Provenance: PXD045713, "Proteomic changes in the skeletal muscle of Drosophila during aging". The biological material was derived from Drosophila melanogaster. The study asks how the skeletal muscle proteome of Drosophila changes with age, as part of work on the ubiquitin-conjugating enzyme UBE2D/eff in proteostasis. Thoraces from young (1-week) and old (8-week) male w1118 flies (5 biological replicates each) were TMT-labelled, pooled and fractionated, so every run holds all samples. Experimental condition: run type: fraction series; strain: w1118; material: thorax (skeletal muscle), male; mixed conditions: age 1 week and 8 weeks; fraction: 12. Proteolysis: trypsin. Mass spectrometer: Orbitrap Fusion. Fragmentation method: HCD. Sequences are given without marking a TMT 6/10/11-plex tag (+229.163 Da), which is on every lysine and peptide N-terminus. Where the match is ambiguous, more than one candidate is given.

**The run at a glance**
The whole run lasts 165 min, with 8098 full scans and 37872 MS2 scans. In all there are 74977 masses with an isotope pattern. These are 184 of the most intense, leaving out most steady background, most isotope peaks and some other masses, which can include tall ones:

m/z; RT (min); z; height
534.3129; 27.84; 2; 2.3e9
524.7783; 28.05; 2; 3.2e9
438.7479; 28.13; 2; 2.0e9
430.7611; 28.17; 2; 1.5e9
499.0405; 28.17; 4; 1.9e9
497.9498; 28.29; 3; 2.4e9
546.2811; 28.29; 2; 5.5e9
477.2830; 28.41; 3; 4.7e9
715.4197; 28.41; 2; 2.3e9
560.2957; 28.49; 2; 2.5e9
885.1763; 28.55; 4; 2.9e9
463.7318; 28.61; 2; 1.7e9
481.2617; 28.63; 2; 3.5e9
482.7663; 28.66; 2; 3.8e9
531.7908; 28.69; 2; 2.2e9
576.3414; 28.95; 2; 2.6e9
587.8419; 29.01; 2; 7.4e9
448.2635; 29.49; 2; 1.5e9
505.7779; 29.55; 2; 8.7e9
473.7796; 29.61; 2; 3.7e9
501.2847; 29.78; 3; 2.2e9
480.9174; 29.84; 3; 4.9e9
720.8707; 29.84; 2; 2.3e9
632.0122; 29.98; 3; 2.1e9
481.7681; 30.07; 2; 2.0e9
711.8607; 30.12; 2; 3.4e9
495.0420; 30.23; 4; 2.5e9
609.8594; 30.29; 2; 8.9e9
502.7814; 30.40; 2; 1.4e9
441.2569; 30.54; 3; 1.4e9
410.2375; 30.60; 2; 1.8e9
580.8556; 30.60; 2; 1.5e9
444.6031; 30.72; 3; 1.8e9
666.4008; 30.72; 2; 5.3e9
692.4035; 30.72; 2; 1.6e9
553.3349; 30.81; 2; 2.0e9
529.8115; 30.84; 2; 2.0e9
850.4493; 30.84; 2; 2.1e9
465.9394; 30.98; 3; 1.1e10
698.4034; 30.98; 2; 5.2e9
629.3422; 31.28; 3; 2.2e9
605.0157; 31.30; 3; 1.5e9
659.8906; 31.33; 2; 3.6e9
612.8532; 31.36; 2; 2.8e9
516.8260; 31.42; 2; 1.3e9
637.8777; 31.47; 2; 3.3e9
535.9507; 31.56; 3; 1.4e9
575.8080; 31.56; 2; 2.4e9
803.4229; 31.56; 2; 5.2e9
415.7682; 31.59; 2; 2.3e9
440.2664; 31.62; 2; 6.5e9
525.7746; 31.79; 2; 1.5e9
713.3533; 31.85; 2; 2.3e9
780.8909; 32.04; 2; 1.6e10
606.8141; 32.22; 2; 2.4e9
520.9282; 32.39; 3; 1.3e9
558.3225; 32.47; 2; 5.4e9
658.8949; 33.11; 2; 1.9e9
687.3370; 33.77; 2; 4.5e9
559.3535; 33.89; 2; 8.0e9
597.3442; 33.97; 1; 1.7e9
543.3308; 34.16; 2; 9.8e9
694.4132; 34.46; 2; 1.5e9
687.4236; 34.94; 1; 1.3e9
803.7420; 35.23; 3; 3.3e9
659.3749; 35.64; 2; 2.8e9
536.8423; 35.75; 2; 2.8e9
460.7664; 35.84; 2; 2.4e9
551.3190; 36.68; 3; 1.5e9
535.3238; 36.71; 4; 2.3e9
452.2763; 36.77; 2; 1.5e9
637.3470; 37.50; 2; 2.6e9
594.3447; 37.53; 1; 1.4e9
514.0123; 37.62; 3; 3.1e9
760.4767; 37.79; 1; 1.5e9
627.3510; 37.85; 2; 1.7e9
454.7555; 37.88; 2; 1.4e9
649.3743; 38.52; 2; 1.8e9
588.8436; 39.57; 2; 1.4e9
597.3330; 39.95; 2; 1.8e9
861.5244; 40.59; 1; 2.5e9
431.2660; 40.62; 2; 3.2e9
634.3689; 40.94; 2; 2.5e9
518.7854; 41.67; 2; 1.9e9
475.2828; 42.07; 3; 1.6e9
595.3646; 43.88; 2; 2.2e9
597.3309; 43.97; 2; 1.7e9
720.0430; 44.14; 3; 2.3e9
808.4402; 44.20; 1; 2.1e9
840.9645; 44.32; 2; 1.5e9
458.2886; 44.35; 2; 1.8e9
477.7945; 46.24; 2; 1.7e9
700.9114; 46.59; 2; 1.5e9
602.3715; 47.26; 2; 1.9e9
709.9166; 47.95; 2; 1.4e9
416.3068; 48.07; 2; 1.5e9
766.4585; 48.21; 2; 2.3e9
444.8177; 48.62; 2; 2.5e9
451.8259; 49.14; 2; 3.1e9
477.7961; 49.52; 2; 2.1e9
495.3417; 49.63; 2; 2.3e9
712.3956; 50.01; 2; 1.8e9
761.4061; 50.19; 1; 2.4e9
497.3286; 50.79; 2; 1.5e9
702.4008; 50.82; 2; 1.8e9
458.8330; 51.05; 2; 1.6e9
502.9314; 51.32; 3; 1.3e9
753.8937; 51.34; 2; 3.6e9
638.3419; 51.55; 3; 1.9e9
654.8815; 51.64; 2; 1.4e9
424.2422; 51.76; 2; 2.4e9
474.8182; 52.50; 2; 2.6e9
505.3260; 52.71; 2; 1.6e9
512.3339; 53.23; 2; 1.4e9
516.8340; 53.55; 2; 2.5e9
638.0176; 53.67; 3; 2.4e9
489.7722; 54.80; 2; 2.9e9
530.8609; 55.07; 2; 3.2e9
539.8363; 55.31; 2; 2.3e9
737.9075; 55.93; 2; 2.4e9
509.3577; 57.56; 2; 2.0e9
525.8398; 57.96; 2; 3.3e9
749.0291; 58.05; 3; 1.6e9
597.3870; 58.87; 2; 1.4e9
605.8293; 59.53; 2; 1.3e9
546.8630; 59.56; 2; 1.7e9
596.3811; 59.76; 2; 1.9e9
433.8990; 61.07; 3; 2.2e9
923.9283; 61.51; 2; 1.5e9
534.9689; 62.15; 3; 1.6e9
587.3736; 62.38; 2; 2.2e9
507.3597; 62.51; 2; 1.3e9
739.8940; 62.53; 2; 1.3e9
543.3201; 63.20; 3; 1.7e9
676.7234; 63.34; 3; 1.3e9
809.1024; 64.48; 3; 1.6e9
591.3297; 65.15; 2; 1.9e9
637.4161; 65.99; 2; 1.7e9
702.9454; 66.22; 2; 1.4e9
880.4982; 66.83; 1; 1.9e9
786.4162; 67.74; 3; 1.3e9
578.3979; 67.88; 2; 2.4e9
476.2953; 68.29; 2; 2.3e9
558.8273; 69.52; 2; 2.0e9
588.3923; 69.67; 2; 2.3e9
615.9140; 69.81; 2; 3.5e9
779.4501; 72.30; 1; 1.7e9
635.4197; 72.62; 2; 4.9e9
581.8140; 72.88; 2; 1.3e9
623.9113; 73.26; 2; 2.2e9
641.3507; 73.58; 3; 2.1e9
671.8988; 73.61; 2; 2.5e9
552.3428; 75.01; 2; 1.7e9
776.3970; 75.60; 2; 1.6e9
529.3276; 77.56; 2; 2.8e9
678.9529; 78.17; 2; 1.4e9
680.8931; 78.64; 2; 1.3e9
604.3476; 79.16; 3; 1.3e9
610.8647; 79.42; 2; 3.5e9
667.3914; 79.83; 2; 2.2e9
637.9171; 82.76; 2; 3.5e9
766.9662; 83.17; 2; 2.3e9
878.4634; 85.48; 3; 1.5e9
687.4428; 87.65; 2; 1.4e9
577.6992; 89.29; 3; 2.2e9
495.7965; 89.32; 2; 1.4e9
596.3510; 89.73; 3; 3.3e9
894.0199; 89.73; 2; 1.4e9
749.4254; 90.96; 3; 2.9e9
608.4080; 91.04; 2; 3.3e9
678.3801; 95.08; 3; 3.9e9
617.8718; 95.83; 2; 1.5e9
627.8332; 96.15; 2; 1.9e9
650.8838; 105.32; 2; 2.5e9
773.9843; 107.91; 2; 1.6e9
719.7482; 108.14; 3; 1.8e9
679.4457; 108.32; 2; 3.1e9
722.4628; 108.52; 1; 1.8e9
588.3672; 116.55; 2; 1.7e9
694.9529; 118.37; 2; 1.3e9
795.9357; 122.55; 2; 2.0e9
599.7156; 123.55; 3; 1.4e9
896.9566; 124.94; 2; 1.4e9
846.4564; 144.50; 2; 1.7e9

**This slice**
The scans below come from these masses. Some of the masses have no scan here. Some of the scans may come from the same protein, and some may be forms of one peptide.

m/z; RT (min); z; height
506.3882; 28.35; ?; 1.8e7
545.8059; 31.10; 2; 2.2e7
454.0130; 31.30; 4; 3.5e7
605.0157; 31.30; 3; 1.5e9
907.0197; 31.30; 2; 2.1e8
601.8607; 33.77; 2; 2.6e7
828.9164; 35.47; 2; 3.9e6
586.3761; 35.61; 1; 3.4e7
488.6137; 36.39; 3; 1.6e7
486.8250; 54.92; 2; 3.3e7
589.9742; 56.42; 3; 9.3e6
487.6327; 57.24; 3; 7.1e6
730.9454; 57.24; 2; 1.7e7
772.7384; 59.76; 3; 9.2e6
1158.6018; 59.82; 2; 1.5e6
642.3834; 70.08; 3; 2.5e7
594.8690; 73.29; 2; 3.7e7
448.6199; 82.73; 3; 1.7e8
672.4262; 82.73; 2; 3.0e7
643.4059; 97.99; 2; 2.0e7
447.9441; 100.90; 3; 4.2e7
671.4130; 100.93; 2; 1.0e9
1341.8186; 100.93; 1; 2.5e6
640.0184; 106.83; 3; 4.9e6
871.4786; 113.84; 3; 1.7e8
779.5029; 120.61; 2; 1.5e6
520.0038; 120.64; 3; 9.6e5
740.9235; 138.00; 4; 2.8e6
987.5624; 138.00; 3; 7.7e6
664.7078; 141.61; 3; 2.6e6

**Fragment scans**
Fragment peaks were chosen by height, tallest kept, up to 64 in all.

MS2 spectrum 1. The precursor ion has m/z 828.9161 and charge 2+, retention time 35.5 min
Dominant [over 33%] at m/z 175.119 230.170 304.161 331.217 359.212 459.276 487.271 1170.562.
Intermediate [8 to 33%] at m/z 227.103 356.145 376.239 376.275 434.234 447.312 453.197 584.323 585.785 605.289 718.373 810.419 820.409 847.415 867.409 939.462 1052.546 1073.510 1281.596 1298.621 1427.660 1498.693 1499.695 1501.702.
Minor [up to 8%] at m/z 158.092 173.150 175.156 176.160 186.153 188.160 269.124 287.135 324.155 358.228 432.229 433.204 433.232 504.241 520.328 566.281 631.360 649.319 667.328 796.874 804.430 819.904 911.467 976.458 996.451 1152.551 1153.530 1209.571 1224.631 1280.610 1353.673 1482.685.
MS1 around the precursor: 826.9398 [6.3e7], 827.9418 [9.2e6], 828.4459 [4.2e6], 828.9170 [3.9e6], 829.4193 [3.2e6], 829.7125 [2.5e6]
Peak annotations: 175.119 y1 +R; 304.161 y2 +E; 433.204 y3 +E; 504.241 y4 +A; 605.289 y5 +T; 718.373 y6 +L; 847.415 y7 +E; 976.458 y8 +E; 1073.510 y9 +P; 1170.562 y10 +P; 585.785 y10 2+; 1298.621 y11 +Q; 359.212 b1 +E; 487.271 b2 +Q; 584.323 b3 +P; 810.419 b5 +PE; 939.462 b6 +E; 1052.546 b7 +L; 1224.631 b9 +TA; 1353.673 b10 +E; 158.092 y1-NH3; 287.135 y2-NH3; 1152.551 y10-H2O; 1153.530 y10-NH3; 1280.610 y11-H2O; 1281.596 y11-NH3; 331.217 a1; 459.276 a2; 911.467 a6; 820.409 p-NH3 2+; 227.103 internal-PE; 324.155 internal-PPE; 356.145 internal-PEE; 453.197 internal-PPEE; 566.281 internal-PPEEL; 667.328 internal-PPEELT; 230.170 whole tag
Plausible peptides:
1. EQPPEELTAEER - very high, 99%
Protein: dual-specificity kinase (Doa, Q86B72)

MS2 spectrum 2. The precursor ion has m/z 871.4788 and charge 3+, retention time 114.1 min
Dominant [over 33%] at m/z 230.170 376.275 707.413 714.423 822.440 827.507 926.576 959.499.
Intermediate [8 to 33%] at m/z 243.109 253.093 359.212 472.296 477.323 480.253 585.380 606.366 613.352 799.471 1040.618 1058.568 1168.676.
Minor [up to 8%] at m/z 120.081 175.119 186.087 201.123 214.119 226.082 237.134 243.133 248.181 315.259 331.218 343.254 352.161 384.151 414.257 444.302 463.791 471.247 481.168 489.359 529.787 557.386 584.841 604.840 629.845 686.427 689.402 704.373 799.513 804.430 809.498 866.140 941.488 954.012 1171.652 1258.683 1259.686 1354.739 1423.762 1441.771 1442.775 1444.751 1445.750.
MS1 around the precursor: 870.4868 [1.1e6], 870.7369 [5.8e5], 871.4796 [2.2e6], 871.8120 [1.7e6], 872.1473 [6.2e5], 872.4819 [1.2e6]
Peak annotations: 376.275 y1 +K; 477.323 y2 +T; 606.366 y3 +E; 707.413 y4 +T; 822.440 y5 +D; 959.499 y6 +H; 480.253 y6 2+; 1058.568 y7 +V; 529.787 y7 2+; 1171.652 y8 +I; 1258.683 y9 +S; 629.845 y9 2+; 1444.751 y11 +GE; 359.212 b1 +E; 472.296 b2 +L; 585.380 b3 +I; 714.423 b4 +E; 827.507 b5 +I; 926.576 b6 +V; 1040.618 b7 +N; 1168.676 b8 +Q; 1354.739 b10 +GE; 1441.771 b11 +S; 689.402 y4-H2O; 804.430 y5-H2O; 941.488 y6-H2O; 471.247 y6-H2O 2+; 809.498 b5-H2O; 1423.762 b11-H2O; 331.218 a1; 444.302 a2; 557.386 a3; 686.427 a4; 799.513 a5; 186.087 internal-QG; 201.123 internal-SI; 214.119 internal-VN; 237.134 internal-VH; 243.109 internal-NQ; 243.133 internal-IE; 253.093 internal-HD; 352.161 internal-VHD; 230.170 whole tag; 1259.686 y9 M+1; 1442.775 b11 M+1; 1445.750 y11 M+1
Plausible peptides:
1. ELIEIVNQGESIVHDTETK - very high, 99%
Protein: Heat shock 70 kDa protein cognate 5 (Hsc70-5, P29845)

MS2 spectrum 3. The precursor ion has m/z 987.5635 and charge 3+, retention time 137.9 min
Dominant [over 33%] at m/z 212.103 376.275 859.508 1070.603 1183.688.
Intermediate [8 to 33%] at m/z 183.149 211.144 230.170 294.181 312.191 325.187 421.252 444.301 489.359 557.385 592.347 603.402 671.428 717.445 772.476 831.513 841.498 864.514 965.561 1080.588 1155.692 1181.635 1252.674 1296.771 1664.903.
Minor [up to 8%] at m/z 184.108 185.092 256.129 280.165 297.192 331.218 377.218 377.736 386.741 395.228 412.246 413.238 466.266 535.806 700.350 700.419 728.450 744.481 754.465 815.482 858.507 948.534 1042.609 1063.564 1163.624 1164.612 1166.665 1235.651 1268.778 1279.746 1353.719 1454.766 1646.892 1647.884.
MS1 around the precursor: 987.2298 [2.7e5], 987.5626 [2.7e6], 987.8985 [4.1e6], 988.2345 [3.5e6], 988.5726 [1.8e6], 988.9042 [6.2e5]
Peak annotations: 376.275 y1 +K; 489.359 y2 +L; 603.402 y3 +N; 717.445 y4 +N; 864.514 y5 +F; 965.561 y6 +T; 1080.588 y7 +D; 1181.635 y8 +T; 1252.674 y9 +A; 1353.719 y10 +T; 1454.766 y11 +T; 1664.903 y13 +PI; 331.218 b1 +T; 444.301 b2 +L; 557.385 b3 +L; 671.428 b4 +N; 772.476 b5 +T; 859.508 b6 +S; 1070.603 b8 +PN; 1183.688 b9 +L; 1296.771 b10 +L; 700.419 y4-NH3; 948.534 y6-NH3; 1063.564 y7-NH3; 1163.624 y8-H2O; 1164.612 y8-NH3; 1235.651 y9-NH3; 1646.892 y13-H2O; 1647.884 y13-NH3; 754.465 b5-H2O; 841.498 b6-H2O; 1166.665 b9-NH3; 1279.746 b10-NH3; 744.481 a5; 831.513 a6; 1042.609 a8; 1155.692 a9; 1268.778 a10; 183.149 internal-LP-CO; 184.108 internal-PN-CO; 185.092 internal-SP; 211.144 internal-LP; 212.103 internal-PN; 294.181 internal-PIT-H2O; 312.191 internal-PIT; 325.187 internal-PNL; 413.238 internal-PITT; 230.170 whole tag
Plausible peptides:
1. TLLNTSPNLLPITTATDTFNNLK - very high, 99%
Protein: Eukaryotic translation initiation factor 4 gamma 2 (dNAT1, Q5KTT4)

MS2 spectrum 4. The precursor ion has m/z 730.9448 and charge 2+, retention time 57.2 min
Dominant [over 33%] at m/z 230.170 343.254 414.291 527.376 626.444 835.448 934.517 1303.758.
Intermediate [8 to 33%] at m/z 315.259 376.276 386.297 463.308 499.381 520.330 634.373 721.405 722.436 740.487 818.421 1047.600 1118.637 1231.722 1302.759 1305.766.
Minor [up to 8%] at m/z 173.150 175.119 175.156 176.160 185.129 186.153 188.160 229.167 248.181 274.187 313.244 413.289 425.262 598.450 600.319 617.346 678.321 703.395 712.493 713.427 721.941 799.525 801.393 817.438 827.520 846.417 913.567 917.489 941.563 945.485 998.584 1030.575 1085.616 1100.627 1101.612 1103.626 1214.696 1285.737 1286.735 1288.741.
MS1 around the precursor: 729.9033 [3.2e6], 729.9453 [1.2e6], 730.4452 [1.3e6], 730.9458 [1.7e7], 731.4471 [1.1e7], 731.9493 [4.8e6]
Peak annotations: 376.276 y1 +K; 463.308 y2 +S; 520.330 y3 +G; 634.373 y4 +N; 721.405 y5 +S; 835.448 y6 +N; 934.517 y7 +V; 1047.600 y8 +L; 1118.637 y9 +A; 343.254 b1 +L; 414.291 b2 +A; 527.376 b3 +L; 626.444 b4 +V; 740.487 b5 +N; 827.520 b6 +S; 941.563 b7 +N; 998.584 b8 +G; 1085.616 b9 +S; 617.346 y4-NH3; 703.395 y5-H2O; 817.438 y6-H2O; 818.421 y6-NH3; 917.489 y7-NH3; 1030.575 y8-NH3; 1100.627 y9-H2O; 1101.612 y9-NH3; 315.259 a1; 386.297 a2; 499.381 a3; 598.450 a4; 712.493 a5; 799.525 a6; 913.567 a7; 721.941 p-H2O 2+; 722.436 p-NH3 2+; 185.129 internal-AL; 230.170 whole tag
Plausible peptides:
1. LALVNSNGSK - very high, 99%
Protein: Mechanosensitive cation channel Tmem63 (Tmem63, Q6NP91)

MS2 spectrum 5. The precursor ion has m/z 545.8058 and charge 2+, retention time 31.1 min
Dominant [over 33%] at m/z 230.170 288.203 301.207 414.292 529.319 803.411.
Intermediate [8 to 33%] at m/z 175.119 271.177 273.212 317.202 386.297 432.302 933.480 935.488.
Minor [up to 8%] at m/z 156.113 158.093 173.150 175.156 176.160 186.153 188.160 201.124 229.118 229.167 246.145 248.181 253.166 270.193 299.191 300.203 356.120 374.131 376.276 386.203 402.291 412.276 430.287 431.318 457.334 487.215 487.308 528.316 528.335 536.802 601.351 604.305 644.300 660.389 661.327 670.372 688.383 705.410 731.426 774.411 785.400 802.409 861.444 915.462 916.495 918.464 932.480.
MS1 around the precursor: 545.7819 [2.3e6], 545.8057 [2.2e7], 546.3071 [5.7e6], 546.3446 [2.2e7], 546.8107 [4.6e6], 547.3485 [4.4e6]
Peak annotations: 175.119 y1 +R; 288.203 y2 +L; 604.305 y6; 661.327 y7 +G; 774.411 y8 +I; 317.202 b1 +S; 430.287 b2 +I; 487.308 b3 +G; 601.351 b5 +GG; 688.383 b6 +S; 803.411 b7 +D; 916.495 b8 +L; 158.093 y1-NH3; 270.193 y2-H2O; 271.177 y2-NH3; 386.203 y3-NH3; 644.300 y7-NH3; 412.276 b2-H2O; 670.372 b6-H2O; 785.400 b7-H2O; 402.291 a2; 660.389 a6; 536.802 p-H2O 2+; 230.170 whole tag
Plausible peptides:
1. SIGGGSDLR - very high, 99%
Protein: Eukaryotic translation initiation factor 4 gamma 2 (dNAT1, Q5KTT4)

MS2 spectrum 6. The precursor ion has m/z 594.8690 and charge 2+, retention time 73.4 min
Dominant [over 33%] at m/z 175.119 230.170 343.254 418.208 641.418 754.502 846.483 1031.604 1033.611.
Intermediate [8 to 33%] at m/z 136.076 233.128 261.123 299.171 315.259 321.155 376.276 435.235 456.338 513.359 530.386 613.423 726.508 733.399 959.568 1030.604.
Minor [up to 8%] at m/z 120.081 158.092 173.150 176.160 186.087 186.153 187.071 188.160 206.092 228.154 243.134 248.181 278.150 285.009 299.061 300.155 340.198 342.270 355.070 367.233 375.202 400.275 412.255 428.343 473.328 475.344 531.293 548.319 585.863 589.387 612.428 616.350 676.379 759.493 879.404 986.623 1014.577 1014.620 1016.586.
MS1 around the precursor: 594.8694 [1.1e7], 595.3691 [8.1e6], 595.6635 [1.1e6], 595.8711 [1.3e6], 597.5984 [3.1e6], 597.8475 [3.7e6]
Peak annotations: 175.119 y1 +R; 435.235 y3 +PY; 548.319 y4 +I; 676.379 y5 +Q; 733.399 y6 +G; 846.483 y7 +L; 343.254 b1 +I; 456.338 b2 +L; 513.359 b3 +G; 641.418 b4 +Q; 754.502 b5 +I; 1014.620 b7 +PY; 158.092 y1-NH3; 321.155 y2-NH3; 418.208 y3-NH3; 531.293 y4-NH3; 315.259 a1; 428.343 a2; 613.423 a4; 726.508 a5; 986.623 a7; 585.863 p-H2O 2+; 186.087 internal-GQ; 233.128 internal-PY-CO; 261.123 internal-PY; 299.171 internal-LGQ; 412.255 internal-LGQI; 136.076 imm(Y); 230.170 whole tag
Plausible peptides:
1. ILGQIPYR - very high, 99%
Protein: dual-specificity kinase (Doa, Q86B72)

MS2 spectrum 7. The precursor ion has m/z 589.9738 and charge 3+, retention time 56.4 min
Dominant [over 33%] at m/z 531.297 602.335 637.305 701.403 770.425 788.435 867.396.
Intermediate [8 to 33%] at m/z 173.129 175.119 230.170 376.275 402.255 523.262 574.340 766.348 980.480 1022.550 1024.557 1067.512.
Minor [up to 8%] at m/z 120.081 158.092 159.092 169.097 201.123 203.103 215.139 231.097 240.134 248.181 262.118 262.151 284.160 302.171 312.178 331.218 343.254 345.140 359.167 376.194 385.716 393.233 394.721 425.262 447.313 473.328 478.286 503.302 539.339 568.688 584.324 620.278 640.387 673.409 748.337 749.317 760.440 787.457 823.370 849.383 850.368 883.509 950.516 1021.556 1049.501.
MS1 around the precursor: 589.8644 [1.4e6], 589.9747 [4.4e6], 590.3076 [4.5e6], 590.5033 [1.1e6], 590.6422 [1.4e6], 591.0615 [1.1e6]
Peak annotations: 175.119 y1 +R; 262.151 y2 +S; 376.194 y3 +N; 523.262 y4 +F; 637.305 y5 +N; 766.348 y6 +E; 867.396 y7 +T; 980.480 y8 +I; 1067.512 y9 +S; 331.218 b1 +T; 402.255 b2 +A; 531.297 b3 +E; 602.335 b4 +A; 701.403 b5 +V; 788.435 b6 +S; 158.092 y1-NH3; 359.167 y3-NH3; 620.278 y5-NH3; 748.337 y6-H2O; 749.317 y6-NH3; 849.383 y7-H2O; 850.368 y7-NH3; 1049.501 y9-H2O; 584.324 b4-H2O; 770.425 b6-H2O; 883.509 b7-H2O; 503.302 a3; 574.340 a4; 673.409 a5; 760.440 a6; 173.129 internal-SI-CO; 201.123 internal-SI; 203.103 internal-TE-CO; 215.139 internal-IT; 231.097 internal-TE; 262.118 internal-NF; 284.160 internal-SIT-H2O; 302.171 internal-SIT; 345.140 internal-TEN; 120.081 imm(F); 230.170 whole tag
Plausible peptides:
1. TAEAVSITENFNSR - very high, 99%
Protein: IP10012p (CG33109, Q4V3V6)

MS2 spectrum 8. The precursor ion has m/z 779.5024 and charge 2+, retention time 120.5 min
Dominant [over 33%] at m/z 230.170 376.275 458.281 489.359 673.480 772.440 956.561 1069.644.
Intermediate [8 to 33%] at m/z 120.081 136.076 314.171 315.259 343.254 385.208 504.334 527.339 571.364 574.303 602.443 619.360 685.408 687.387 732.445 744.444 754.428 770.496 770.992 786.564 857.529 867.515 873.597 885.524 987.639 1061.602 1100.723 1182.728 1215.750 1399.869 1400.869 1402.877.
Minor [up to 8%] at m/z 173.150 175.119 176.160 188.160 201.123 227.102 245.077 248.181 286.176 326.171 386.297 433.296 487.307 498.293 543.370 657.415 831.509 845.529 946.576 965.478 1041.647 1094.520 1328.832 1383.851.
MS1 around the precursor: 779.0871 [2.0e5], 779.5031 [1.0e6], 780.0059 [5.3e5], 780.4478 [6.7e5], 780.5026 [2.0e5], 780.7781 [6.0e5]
Peak annotations: 376.275 y1 +K; 489.359 y2 +L; 602.443 y3 +I; 673.480 y4 +A; 786.564 y5 +I; 873.597 y6 +S; 987.639 y7 +N; 1100.723 y8 +L; 1215.750 y9 +D; 343.254 b1 +L; 458.281 b2 +D; 571.364 b3 +L; 685.408 b4 +N; 772.440 b5 +S; 885.524 b6 +I; 956.561 b7 +A; 1069.644 b8 +I; 1182.728 b9 +L; 754.428 b5-H2O; 867.515 b6-H2O; 315.259 a1; 543.370 a3; 657.415 a4; 744.444 a5; 857.529 a6; 1041.647 a8; 770.496 p-H2O 2+; 770.992 p-NH3 2+; 201.123 internal-SI; 230.170 whole tag
Plausible peptides:
1. LDLNSIAILK - very high, 99%
Protein: Eukaryotic translation initiation factor 4 gamma 2 (dNAT1, Q5KTT4)

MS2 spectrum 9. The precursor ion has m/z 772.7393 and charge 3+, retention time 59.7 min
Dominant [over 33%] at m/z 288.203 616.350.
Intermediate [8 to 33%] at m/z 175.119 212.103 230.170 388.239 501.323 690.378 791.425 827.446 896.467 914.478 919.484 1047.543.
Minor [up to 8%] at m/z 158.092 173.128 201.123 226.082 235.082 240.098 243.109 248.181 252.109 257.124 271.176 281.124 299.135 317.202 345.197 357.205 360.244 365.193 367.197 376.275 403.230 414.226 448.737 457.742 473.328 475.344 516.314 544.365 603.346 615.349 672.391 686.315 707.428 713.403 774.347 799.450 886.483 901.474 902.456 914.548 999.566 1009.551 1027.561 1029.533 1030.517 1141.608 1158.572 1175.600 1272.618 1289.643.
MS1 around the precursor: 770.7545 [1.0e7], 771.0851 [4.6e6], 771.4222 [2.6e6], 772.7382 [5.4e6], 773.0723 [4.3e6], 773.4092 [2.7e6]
Peak annotations: 175.119 y1 +R; 288.203 y2 +L; 403.230 y3 +D; 516.314 y4 +I; 603.346 y5 +S; 690.378 y6 +S; 791.425 y7 +T; 919.484 y8 +Q; 1047.543 y9 +Q; 1175.600 y10 +Q; 1289.643 y11 +N; 317.202 b1 +S; 388.239 b2 +A; 501.323 b3 +I; 616.350 b4 +D; 713.403 b5 +P; 827.446 b6 +N; 914.478 b7 +S; 1027.561 b8 +L; 1141.608 b9 +N; 158.092 y1-NH3; 271.176 y2-NH3; 901.474 y8-H2O; 902.456 y8-NH3; 1029.533 y9-H2O; 1030.517 y9-NH3; 1158.572 y10-NH3; 1272.618 y11-NH3; 896.467 b7-H2O; 1009.551 b8-H2O; 360.244 a2; 473.328 a3; 799.450 a6; 886.483 a7; 999.566 a8; 173.128 internal-SL-CO; 201.123 internal-SL; 212.103 internal-PN; 243.109 internal-NQ; 257.124 internal-QQ; 281.124 internal-PNS-H2O; 299.135 internal-PNS; 230.170 whole tag
Plausible peptides:
1. SAIDPNSLNQQQTSSIDLR - very high, 99%
Protein: CCR4-NOT transcription complex subunit 3 (Not3, Q7K126)

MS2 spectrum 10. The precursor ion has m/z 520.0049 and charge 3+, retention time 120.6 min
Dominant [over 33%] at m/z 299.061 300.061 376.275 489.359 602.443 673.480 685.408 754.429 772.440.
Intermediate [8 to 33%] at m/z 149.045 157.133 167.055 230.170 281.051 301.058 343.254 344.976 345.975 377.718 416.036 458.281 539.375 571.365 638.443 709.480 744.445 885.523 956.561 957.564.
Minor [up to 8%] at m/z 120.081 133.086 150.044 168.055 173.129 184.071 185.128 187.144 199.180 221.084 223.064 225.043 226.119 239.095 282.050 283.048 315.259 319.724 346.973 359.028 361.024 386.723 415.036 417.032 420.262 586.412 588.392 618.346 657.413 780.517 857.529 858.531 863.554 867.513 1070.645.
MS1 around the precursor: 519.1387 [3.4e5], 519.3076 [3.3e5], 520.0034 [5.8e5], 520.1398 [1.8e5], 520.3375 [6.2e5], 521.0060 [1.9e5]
Same neutral mass as scan 8, in a different charge state and at about the same time. Shared peaks include that scan's b4, b5, b6, b7, y1, y2, y3 and y4.
Peak annotations: 376.275 y1 +K; 489.359 y2 +L; 602.443 y3 +I; 673.480 y4 +A; 343.254 b1 +L; 458.281 b2 +D; 571.365 b3 +L; 685.408 b4 +N; 772.440 b5 +S; 885.523 b6 +I; 956.561 b7 +A; 754.429 b5-H2O; 867.513 b6-H2O; 315.259 a1; 657.413 a4; 744.445 a5; 857.529 a6; 157.133 internal-IA-CO; 185.128 internal-IA; 230.170 whole tag; 858.531 a6 M+1; 957.564 b7 M+1
Plausible peptides:
1. LDLNSIAILK - very high, 99%
Protein: Eukaryotic translation initiation factor 4 gamma 2 (dNAT1, Q5KTT4)

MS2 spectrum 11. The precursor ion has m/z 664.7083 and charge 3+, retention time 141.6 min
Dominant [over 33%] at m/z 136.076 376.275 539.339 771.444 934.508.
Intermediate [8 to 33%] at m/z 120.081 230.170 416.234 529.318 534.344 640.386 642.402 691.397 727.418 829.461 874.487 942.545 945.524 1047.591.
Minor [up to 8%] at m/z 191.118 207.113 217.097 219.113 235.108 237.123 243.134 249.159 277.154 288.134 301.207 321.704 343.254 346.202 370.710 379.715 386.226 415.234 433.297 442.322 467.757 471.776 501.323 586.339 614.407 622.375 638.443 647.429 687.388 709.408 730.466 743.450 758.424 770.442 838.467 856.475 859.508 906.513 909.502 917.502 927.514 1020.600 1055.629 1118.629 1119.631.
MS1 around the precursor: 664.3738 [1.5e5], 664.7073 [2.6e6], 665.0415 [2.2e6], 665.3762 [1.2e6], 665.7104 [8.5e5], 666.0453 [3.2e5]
Peak annotations: 376.275 y1 +K; 539.339 y2 +Y; 640.386 y3 +T; 727.418 y4 +S; 874.487 y5 +F; 945.524 y6 +A; 301.207 b1 +A; 416.234 b2 +D; 529.318 b3 +I; 642.402 b4 +L; 771.444 b5 +E; 934.508 b6 +Y; 1047.591 b7 +L; 1118.629 b8 +A; 622.375 y3-H2O; 709.408 y4-H2O; 856.475 y5-H2O; 927.514 y6-H2O; 501.323 a3; 614.407 a4; 743.450 a5; 906.513 a6; 191.118 internal-AF-CO; 207.113 internal-FS-CO; 217.097 internal-FS-H2O; 219.113 internal-AF; 235.108 internal-FS; 243.134 internal-LE; 249.159 internal-YL-CO; 277.154 internal-YL; 120.081 imm(F); 136.076 imm(Y); 230.170 whole tag; 1119.631 b8 M+1
Plausible peptides:
1. ADILEYLAFSTYK - very high, 99%
Protein: procollagen-proline 4-dioxygenase (PH4alphaEFB, Q9VA69)

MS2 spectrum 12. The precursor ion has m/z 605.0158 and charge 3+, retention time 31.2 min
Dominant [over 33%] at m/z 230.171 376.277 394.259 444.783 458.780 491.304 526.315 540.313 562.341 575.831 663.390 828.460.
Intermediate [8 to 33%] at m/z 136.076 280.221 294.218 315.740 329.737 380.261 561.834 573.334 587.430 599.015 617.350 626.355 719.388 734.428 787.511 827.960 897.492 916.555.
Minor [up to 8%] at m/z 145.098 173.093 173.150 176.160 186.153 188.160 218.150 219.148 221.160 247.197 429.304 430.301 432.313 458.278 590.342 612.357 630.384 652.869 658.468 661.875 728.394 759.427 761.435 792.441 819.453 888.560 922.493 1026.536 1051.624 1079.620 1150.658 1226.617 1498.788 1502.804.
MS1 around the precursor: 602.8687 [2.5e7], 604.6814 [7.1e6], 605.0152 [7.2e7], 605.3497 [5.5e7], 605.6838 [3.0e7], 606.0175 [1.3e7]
Peak annotations: 376.277 y1 +K; 491.304 y2 +D; 562.341 y3 +A; 663.390 y4 +T; 734.428 y5 +A; 897.492 y6 +Y; 1026.536 y7 +E; 1226.617 y9 +AE; 587.430 b1 +K; 294.218 b1 2+; 658.468 b2 +A; 329.737 b2 2+; 787.511 b3 +E; 394.259 b3 2+; 916.555 b4 +E; 458.780 b4 2+; 1079.620 b5 +Y; 540.313 b5 2+; 1150.658 b6 +A; 575.831 b6 2+; 626.355 b7 2+ +T; 661.875 b8 2+ +A; 719.388 b9 2+ +D; 617.350 b7-H2O 2+; 652.869 b8-H2O 2+; 888.560 a4; 1051.624 a5; 599.015 p-H2O 3+; 145.098 internal-AT-CO; 173.093 internal-AT; 136.076 imm(Y); 230.171 whole tag
Plausible peptides:
1. KAEEYATADK - very high, 99%
Protein: Heat shock 70 kDa protein cognate 5 (Hsc70-5, P29845)

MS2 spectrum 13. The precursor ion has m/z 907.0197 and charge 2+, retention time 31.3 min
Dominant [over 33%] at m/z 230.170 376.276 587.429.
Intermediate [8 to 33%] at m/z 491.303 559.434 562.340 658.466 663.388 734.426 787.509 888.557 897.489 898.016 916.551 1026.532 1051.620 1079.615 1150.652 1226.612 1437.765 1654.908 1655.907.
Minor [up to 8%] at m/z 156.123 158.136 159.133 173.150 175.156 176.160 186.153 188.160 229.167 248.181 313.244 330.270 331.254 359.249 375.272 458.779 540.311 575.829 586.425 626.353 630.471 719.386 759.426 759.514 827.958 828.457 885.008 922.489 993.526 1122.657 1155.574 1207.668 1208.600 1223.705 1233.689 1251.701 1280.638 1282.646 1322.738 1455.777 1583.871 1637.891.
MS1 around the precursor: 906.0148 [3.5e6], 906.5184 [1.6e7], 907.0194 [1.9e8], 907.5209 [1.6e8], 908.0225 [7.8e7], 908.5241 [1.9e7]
The same neutral mass as scan 12, in a different charge state and at about the same time. Shared peaks include that scan's y1, y2, y3, y4, y5, y6, y7 and y9.
Peak annotations: 376.276 y1 +K; 491.303 y2 +D; 562.340 y3 +A; 663.388 y4 +T; 734.426 y5 +A; 897.489 y6 +Y; 1026.532 y7 +E; 1155.574 y8 +E; 1226.612 y9 +A; 587.429 b1 +K; 658.466 b2 +A; 787.509 b3 +E; 916.551 b4 +E; 1079.615 b5 +Y; 540.311 b5 2+; 1150.652 b6 +A; 575.829 b6 2+; 1251.701 b7 +T; 626.353 b7 2+; 1322.738 b8 +A; 1437.765 b9 +D; 719.386 b9 2+; 359.249 y1-NH3; 1208.600 y9-H2O; 1233.689 b7-H2O; 559.434 a1; 630.471 a2; 759.514 a3; 888.557 a4; 1051.620 a5; 1122.657 a6; 1223.705 a7; 898.016 p-H2O 2+; 230.170 whole tag
Plausible peptides:
1. KAEEYATADK - very high, 99%
Protein: Heat shock 70 kDa protein cognate 5 (Hsc70-5, P29845)

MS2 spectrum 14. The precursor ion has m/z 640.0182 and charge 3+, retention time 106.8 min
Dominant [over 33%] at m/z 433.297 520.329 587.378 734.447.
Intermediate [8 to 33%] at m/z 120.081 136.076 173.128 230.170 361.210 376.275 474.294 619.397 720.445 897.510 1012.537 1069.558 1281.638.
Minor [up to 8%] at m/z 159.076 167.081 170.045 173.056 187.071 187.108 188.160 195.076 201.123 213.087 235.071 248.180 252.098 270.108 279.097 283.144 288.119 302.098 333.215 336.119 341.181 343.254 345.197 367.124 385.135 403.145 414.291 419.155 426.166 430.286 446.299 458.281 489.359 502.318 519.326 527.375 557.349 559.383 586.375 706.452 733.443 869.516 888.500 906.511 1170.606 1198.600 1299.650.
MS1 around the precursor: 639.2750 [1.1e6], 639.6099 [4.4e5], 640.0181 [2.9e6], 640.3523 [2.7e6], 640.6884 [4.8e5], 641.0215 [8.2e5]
Peak annotations: 376.275 y1 +K; 433.297 y2 +G; 520.329 y3 +S; 619.397 y4 +V; 720.445 y5 +T; 906.511 y7 +GE; 361.210 b1 +M; 474.294 b2 +L; 587.378 b3 +L; 734.447 b4 +F; 897.510 b5 +Y; 1012.537 b6 +D; 1069.558 b7 +G; 1198.600 b8 +E; 1299.650 b9 +T; 502.318 y3-H2O; 888.500 y7-H2O; 1281.638 b9-H2O; 333.215 a1; 446.299 a2; 559.383 a3; 706.452 a4; 869.516 a5; 1170.606 a8; 159.076 internal-GE-CO; 173.056 internal-DG; 173.128 internal-TV-CO; 187.071 internal-GE; 187.108 internal-VS; 201.123 internal-TV; 270.108 internal-GET-H2O; 279.097 internal-YD; 288.119 internal-GET; 302.098 internal-DGE; 336.119 internal-YDG; 403.145 internal-DGET; 426.166 internal-FYD; 120.081 imm(F); 136.076 imm(Y); 230.170 whole tag
Plausible peptides:
1. MLLFYDGETVSGK - very high, 99%
Protein: Vacuolar protein sorting-associated protein 26 (Vps26, Q9W552)

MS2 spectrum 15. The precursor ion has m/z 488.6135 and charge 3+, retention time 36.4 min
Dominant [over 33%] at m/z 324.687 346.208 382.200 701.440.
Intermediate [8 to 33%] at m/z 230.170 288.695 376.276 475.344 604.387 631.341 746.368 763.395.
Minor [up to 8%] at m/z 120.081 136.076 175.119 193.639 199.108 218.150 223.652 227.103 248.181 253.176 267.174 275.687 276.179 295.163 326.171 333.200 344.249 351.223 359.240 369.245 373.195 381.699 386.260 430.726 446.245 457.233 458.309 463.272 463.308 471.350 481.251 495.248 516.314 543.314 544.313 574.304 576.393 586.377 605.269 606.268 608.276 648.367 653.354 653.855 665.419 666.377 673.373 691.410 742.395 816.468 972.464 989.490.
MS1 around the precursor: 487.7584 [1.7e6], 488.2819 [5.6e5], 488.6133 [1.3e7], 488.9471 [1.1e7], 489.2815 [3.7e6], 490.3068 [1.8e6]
Peak annotations: 376.276 y1 +K; 475.344 y2 +V; 604.387 y3 +E; 701.440 y4 +P; 351.223 y4 2+; 816.468 y5 +D; 193.639 b1 2+ +R; 267.174 b2 2+ +F; 648.367 b3 +D; 324.687 b3 2+; 763.395 b4 +D; 382.200 b4 2+; 430.726 b5 2+ +P; 989.490 b6 +E; 495.248 b6 2+; 586.377 y3-H2O; 516.314 b2-NH3; 631.341 b3-NH3; 746.368 b4-NH3; 373.195 b4-H2O 2+; 972.464 b6-NH3; 199.108 internal-PE-CO; 227.103 internal-PE; 326.171 internal-PEV; 120.081 imm(F); 230.170 whole tag
Plausible peptides:
1. RFDDPEVK - very high, 99%
Protein: Heat shock 70 kDa protein cognate 5 (Hsc70-5, P29845)

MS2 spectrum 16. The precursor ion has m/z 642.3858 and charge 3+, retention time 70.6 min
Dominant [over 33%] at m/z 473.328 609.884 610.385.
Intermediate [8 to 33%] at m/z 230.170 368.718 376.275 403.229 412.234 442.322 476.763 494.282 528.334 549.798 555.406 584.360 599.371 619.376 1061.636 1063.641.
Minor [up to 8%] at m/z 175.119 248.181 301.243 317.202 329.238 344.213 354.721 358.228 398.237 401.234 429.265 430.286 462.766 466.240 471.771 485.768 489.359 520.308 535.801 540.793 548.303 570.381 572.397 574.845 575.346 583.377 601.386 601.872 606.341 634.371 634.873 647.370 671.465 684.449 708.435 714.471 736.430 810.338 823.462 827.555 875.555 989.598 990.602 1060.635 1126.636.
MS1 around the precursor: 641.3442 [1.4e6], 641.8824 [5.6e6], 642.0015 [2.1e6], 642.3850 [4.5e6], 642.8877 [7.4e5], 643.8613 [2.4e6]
Peak annotations: 376.275 y1 +K; 473.328 y2 +P; 601.386 y3 +Q; 714.471 y4 +L; 827.555 y5 +L; 358.228 b1 +Q; 429.265 b2 +A; 528.334 b3 +V; 599.371 b4 +A; 736.430 b5 +H; 368.718 b5 2+; 823.462 b6 +S; 412.234 b6 2+; 485.768 b7 2+ +F; 549.798 b8 2+ +Q; 606.341 b9 2+ +L; 583.377 y3-H2O; 584.360 y3-NH3; 403.229 b6-H2O 2+; 476.763 b7-H2O 2+; 540.793 b8-H2O 2+; 708.435 a5; 230.170 whole tag
Plausible peptides:
1. QAVAHSFQLLQPK - very high, 99%
Protein: LD21269p (Dmel\CG7182, Q9VSI1)
Probable co-eluting peptide: VLIESTELNDDQYR [z=3] - 175.119 y1; 442.322 b2; 466.240 y3; 555.406 b3; 684.449 b4; 810.338 y6

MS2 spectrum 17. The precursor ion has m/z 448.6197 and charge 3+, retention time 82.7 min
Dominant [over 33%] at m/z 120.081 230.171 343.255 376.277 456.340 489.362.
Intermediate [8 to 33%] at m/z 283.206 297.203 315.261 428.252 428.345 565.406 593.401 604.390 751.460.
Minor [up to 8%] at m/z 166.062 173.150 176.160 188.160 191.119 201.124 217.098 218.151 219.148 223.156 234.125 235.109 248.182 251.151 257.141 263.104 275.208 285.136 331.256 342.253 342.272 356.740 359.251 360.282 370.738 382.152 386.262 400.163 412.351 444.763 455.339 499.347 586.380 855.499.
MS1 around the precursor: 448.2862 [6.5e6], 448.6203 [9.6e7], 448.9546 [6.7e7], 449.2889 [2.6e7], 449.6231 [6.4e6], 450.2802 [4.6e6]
Peak annotations: 376.277 y1 +K; 489.362 y2 +I; 604.390 y3 +D; 751.460 y4 +F; 444.763 y5 2+ +H; 343.255 b1 +I; 456.340 b2 +L; 593.401 b3 +H; 297.203 b3 2+; 370.738 b4 2+ +F; 855.499 b5 +D; 428.252 b5 2+; 359.251 y1-NH3; 586.380 y3-H2O; 315.261 a1; 428.345 a2; 565.406 a3; 223.156 internal-LH-CO; 235.109 internal-FD-CO; 251.151 internal-LH; 257.141 internal-HF-CO; 263.104 internal-FD; 285.136 internal-HF; 400.163 internal-HFD; 120.081 imm(F); 230.171 whole tag
Plausible peptides:
1. ILHFDIK - very high, 99%
Protein: GH05102p (CT10168, Q9VR44)

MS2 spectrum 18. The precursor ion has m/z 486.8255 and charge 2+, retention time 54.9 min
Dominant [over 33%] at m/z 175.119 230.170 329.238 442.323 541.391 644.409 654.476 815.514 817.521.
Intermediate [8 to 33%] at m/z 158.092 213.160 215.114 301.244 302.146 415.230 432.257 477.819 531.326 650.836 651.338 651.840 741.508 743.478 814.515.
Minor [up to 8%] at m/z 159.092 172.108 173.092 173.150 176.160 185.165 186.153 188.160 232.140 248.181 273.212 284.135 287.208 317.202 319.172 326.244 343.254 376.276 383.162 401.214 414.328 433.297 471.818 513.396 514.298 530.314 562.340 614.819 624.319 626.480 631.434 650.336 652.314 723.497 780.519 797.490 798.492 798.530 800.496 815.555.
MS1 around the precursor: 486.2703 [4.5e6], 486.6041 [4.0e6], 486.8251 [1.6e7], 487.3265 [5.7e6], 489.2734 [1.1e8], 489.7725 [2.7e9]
Peak annotations: 175.119 y1 +R; 232.140 y2 +G; 319.172 y3 +S; 432.257 y4 +L; 531.326 y5 +V; 644.409 y6 +L; 329.238 b1 +V; 442.323 b2 +L; 541.391 b3 +V; 654.476 b4 +L; 741.508 b5 +S; 798.530 b6 +G; 158.092 y1-NH3; 215.114 y2-NH3; 302.146 y3-NH3; 415.230 y4-NH3; 514.298 y5-NH3; 723.497 b5-H2O; 780.519 b6-H2O; 301.244 a1; 414.328 a2; 513.396 a3; 626.480 a4; 477.819 p-H2O 2+; 185.165 internal-LV-CO; 213.160 internal-LV; 326.244 internal-LVL; 230.170 whole tag
Plausible peptides:
1. VLVLSGR - low, 50%
2. VLVLGSR - very low, 25%
The peaks leave doubt about the order of one residue pair.

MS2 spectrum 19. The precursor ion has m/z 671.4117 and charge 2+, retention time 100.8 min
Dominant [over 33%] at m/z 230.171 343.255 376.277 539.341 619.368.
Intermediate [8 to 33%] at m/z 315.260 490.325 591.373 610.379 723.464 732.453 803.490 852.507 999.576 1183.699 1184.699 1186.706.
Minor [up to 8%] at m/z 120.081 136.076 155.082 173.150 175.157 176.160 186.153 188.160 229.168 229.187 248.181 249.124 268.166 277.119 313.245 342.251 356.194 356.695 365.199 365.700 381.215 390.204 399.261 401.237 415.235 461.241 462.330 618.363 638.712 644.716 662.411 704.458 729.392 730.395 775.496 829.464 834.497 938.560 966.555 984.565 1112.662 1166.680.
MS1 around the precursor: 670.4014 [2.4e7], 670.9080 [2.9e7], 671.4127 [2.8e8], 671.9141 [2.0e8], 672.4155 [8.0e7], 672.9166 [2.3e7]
Peak annotations: 376.277 y1 +K; 539.341 y2 +Y; 610.379 y3 +A; 723.464 y4 +L; 852.507 y5 +E; 999.576 y6 +F; 343.255 b1 +L; 490.325 b2 +F; 619.368 b3 +E; 732.453 b4 +L; 803.490 b5 +A; 966.555 b6 +Y; 834.497 y5-H2O; 315.260 a1; 462.330 a2; 591.373 a3; 704.458 a4; 775.496 a5; 938.560 a6; 662.411 p-H2O 2+; 249.124 internal-FE-CO; 277.119 internal-FE; 390.204 internal-FEL; 461.241 internal-FELA; 120.081 imm(F); 136.076 imm(Y); 230.171 whole tag
Plausible peptides:
1. LFELAYK - very high, 99%
Protein: Heat shock 70 kDa protein cognate 5 (Hsc70-5, P29845)

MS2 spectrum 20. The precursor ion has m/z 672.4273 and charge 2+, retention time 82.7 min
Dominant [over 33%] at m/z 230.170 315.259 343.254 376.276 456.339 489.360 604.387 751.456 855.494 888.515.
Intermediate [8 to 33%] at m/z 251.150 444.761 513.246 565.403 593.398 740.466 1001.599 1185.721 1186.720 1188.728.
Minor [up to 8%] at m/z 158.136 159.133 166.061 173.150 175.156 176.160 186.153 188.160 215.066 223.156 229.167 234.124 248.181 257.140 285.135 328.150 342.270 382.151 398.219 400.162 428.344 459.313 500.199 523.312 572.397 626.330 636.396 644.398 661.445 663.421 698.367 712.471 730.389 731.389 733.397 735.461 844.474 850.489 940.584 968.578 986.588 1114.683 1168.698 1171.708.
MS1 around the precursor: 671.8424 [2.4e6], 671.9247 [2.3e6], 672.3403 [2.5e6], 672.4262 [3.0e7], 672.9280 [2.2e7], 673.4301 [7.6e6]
The same neutral mass as scan 17, at another charge and at about the same time. The peaks in common include scan 17's b2, b3, b5, y1, y2, y3, y4 and y5 2+.
Peak annotations: 376.276 y1 +K; 489.360 y2 +I; 604.387 y3 +D; 751.456 y4 +F; 888.515 y5 +H; 444.761 y5 2+; 1001.599 y6 +L; 343.254 b1 +I; 456.339 b2 +L; 593.398 b3 +H; 740.466 b4 +F; 855.494 b5 +D; 968.578 b6 +I; 315.259 a1; 428.344 a2; 565.403 a3; 712.471 a4; 940.584 a6; 663.421 p-H2O 2+; 223.156 internal-LH-CO; 251.150 internal-LH; 257.140 internal-HF-CO; 285.135 internal-HF; 398.219 internal-LHF; 400.162 internal-HFD; 513.246 internal-LHFD; 230.170 whole tag
Plausible peptides:
1. ILHFDIK - very high, 99%
Protein: GH05102p (CT10168, Q9VR44)

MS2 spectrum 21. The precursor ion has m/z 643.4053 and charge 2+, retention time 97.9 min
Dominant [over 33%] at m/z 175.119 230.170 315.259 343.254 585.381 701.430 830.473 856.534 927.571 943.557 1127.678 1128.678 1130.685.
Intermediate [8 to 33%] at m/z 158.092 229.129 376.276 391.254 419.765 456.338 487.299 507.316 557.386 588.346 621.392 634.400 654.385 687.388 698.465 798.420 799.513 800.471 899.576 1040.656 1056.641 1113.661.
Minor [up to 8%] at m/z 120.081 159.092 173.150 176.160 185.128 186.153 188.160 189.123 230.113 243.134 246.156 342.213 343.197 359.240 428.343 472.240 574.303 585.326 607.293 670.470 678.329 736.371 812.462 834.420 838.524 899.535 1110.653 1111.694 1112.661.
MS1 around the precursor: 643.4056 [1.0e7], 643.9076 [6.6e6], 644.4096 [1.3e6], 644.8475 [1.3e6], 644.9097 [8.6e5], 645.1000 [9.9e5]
Peak annotations: 175.119 y1 +R; 246.156 y2 +A; 359.240 y3 +I; 487.299 y5 +GA; 588.346 y6 +T; 701.430 y7 +L; 830.473 y8 +E; 943.557 y9 +L; 343.254 b1 +L; 456.338 b2 +L; 585.381 b3 +E; 698.465 b4 +L; 799.513 b5 +T; 856.534 b6 +G; 927.571 b7 +A; 1040.656 b8 +I; 1111.694 b9 +A; 158.092 y1-NH3; 229.129 y2-NH3; 342.213 y3-NH3; 812.462 y8-H2O; 838.524 b6-H2O; 315.259 a1; 428.343 a2; 557.386 a3; 670.470 a4; 899.576 a7; 634.400 p-H2O 2+; 185.128 internal-AI; 230.113 internal-TGA; 243.134 internal-LE; 343.197 internal-LTGA; 230.170 whole tag
Plausible peptides:
1. LLELTGAIAR - very high, 99%
Protein: Translation factor waclaw, mitochondrial (waw, Q9VRH6)

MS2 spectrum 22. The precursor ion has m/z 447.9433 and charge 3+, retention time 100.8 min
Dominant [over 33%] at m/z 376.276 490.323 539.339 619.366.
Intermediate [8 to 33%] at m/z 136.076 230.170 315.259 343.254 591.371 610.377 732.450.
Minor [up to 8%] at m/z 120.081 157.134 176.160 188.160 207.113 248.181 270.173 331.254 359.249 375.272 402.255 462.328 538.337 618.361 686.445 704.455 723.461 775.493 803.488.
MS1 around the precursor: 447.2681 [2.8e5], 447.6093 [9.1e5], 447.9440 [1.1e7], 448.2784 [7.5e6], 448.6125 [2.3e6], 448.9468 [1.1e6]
The same neutral mass as scan 19, at another charge and at about the same time. The peaks in common include scan 19's b2, b3, b4, b5, y1, y2, y3 and y4.
Peak annotations: 376.276 y1 +K; 539.339 y2 +Y; 270.173 y2 2+; 610.377 y3 +A; 723.461 y4 +L; 343.254 b1 +L; 490.323 b2 +F; 619.366 b3 +E; 732.450 b4 +L; 803.488 b5 +A; 359.249 y1-NH3; 315.259 a1; 462.328 a2; 591.371 a3; 704.455 a4; 775.493 a5; 120.081 imm(F); 136.076 imm(Y); 230.170 whole tag
Plausible peptides:
1. LFELAYK - very high, 99%
Protein: Heat shock 70 kDa protein cognate 5 (Hsc70-5, P29845)

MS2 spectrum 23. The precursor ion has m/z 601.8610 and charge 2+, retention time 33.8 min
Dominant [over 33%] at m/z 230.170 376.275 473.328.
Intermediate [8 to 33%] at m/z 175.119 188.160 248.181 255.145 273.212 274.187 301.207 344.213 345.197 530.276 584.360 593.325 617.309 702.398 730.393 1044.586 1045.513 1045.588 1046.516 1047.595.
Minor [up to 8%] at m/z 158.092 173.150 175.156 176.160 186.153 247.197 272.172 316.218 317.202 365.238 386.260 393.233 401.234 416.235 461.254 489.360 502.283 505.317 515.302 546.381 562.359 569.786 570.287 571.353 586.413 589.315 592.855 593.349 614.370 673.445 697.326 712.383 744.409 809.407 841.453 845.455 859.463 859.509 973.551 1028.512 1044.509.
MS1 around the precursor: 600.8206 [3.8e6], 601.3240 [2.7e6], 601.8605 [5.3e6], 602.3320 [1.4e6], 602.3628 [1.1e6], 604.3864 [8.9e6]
Peak annotations: 376.275 y1 +K; 473.328 y2 +P; 586.413 y3 +L; 673.445 y4 +S; 859.509 y6 +GE; 344.213 b1 +N; 401.234 b2 +G; 530.276 b3 +E; 617.309 b4 +S; 730.393 b5 +L; 393.233 y5-NH3 2+; 712.383 b5-H2O; 316.218 a1; 502.283 a3; 589.315 a4; 702.398 a5; 592.855 p-H2O 2+; 593.349 p-NH3 2+; 230.170 whole tag
Plausible peptides:
1. NGESLPK - very high, 99%
Protein: Aminopeptidase (Q6IDH1)

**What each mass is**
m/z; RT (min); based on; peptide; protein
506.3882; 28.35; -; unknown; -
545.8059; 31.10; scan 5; SIGGGSDLR; dNAT1
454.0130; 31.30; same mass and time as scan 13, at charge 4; KAEEYATADK; Hsc70-5
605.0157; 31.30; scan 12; KAEEYATADK; Hsc70-5
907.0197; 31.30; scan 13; KAEEYATADK; Hsc70-5
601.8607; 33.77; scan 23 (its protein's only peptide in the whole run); NGESLPK; Aminopeptidase (Q6IDH1) (rests on one peptide)
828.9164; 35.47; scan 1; EQPPEELTAEER; Doa
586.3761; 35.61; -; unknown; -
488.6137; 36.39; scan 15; RFDDPEVK; Hsc70-5
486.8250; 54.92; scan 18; VLVLSGR (uncertain); -
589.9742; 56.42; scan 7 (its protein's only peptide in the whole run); TAEAVSITENFNSR; IP10012p (Q4V3V6) (rests on one peptide)
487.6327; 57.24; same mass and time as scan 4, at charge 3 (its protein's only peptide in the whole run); LALVNSNGSK; Tmem63 (rests on one peptide)
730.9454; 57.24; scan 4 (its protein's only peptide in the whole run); LALVNSNGSK; Tmem63 (rests on one peptide)
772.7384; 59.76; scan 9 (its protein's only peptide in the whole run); SAIDPNSLNQQQTSSIDLR; Not3 (rests on one peptide)
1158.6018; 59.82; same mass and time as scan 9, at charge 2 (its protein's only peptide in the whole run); SAIDPNSLNQQQTSSIDLR; Not3 (rests on one peptide)
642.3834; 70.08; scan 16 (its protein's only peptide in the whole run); QAVAHSFQLLQPK; LD21269p (Q9VSI1) (rests on one peptide)
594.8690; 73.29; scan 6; ILGQIPYR; Doa
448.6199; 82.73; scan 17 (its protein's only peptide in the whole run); ILHFDIK; GH05102p (Q9VR44) (rests on one peptide)
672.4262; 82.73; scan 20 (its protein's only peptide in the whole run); ILHFDIK; GH05102p (Q9VR44) (rests on one peptide)
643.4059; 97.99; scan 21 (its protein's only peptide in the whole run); LLELTGAIAR; waw (rests on one peptide)
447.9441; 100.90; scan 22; LFELAYK; Hsc70-5
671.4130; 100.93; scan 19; LFELAYK; Hsc70-5
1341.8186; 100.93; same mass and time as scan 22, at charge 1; LFELAYK; Hsc70-5
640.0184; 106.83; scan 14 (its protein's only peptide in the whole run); MLLFYDGETVSGK; Vps26 (rests on one peptide)
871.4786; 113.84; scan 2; ELIEIVNQGESIVHDTETK; Hsc70-5
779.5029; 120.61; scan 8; LDLNSIAILK; dNAT1
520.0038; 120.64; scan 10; LDLNSIAILK; dNAT1
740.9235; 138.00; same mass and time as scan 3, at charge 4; TLLNTSPNLLPITTATDTFNNLK; dNAT1
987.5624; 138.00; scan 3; TLLNTSPNLLPITTATDTFNNLK; dNAT1
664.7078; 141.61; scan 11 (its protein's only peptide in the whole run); ADILEYLAFSTYK; PH4alphaEFB (rests on one peptide)

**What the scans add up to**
- Scans 1 and 6: 2 peptides of dual-specificity kinase (Doa, Q86B72). These scans cover residues 466-477 and 1108-1115 of its 1229 residues.
- Scans 2, 12, 13, 15, 19 and 22: 4 peptides of Heat shock 70 kDa protein cognate 5 (Hsc70-5, P29845). These scans cover residues 126-133, 564-573, 577-595 and 647-653 of its 686 residues.
- Scans 3, 5, 8 and 10: 3 peptides of Eukaryotic translation initiation factor 4 gamma 2 (dNAT1, Q5KTT4). These scans cover residues 95-103, 149-171 and 581-590 of its 1526 residues.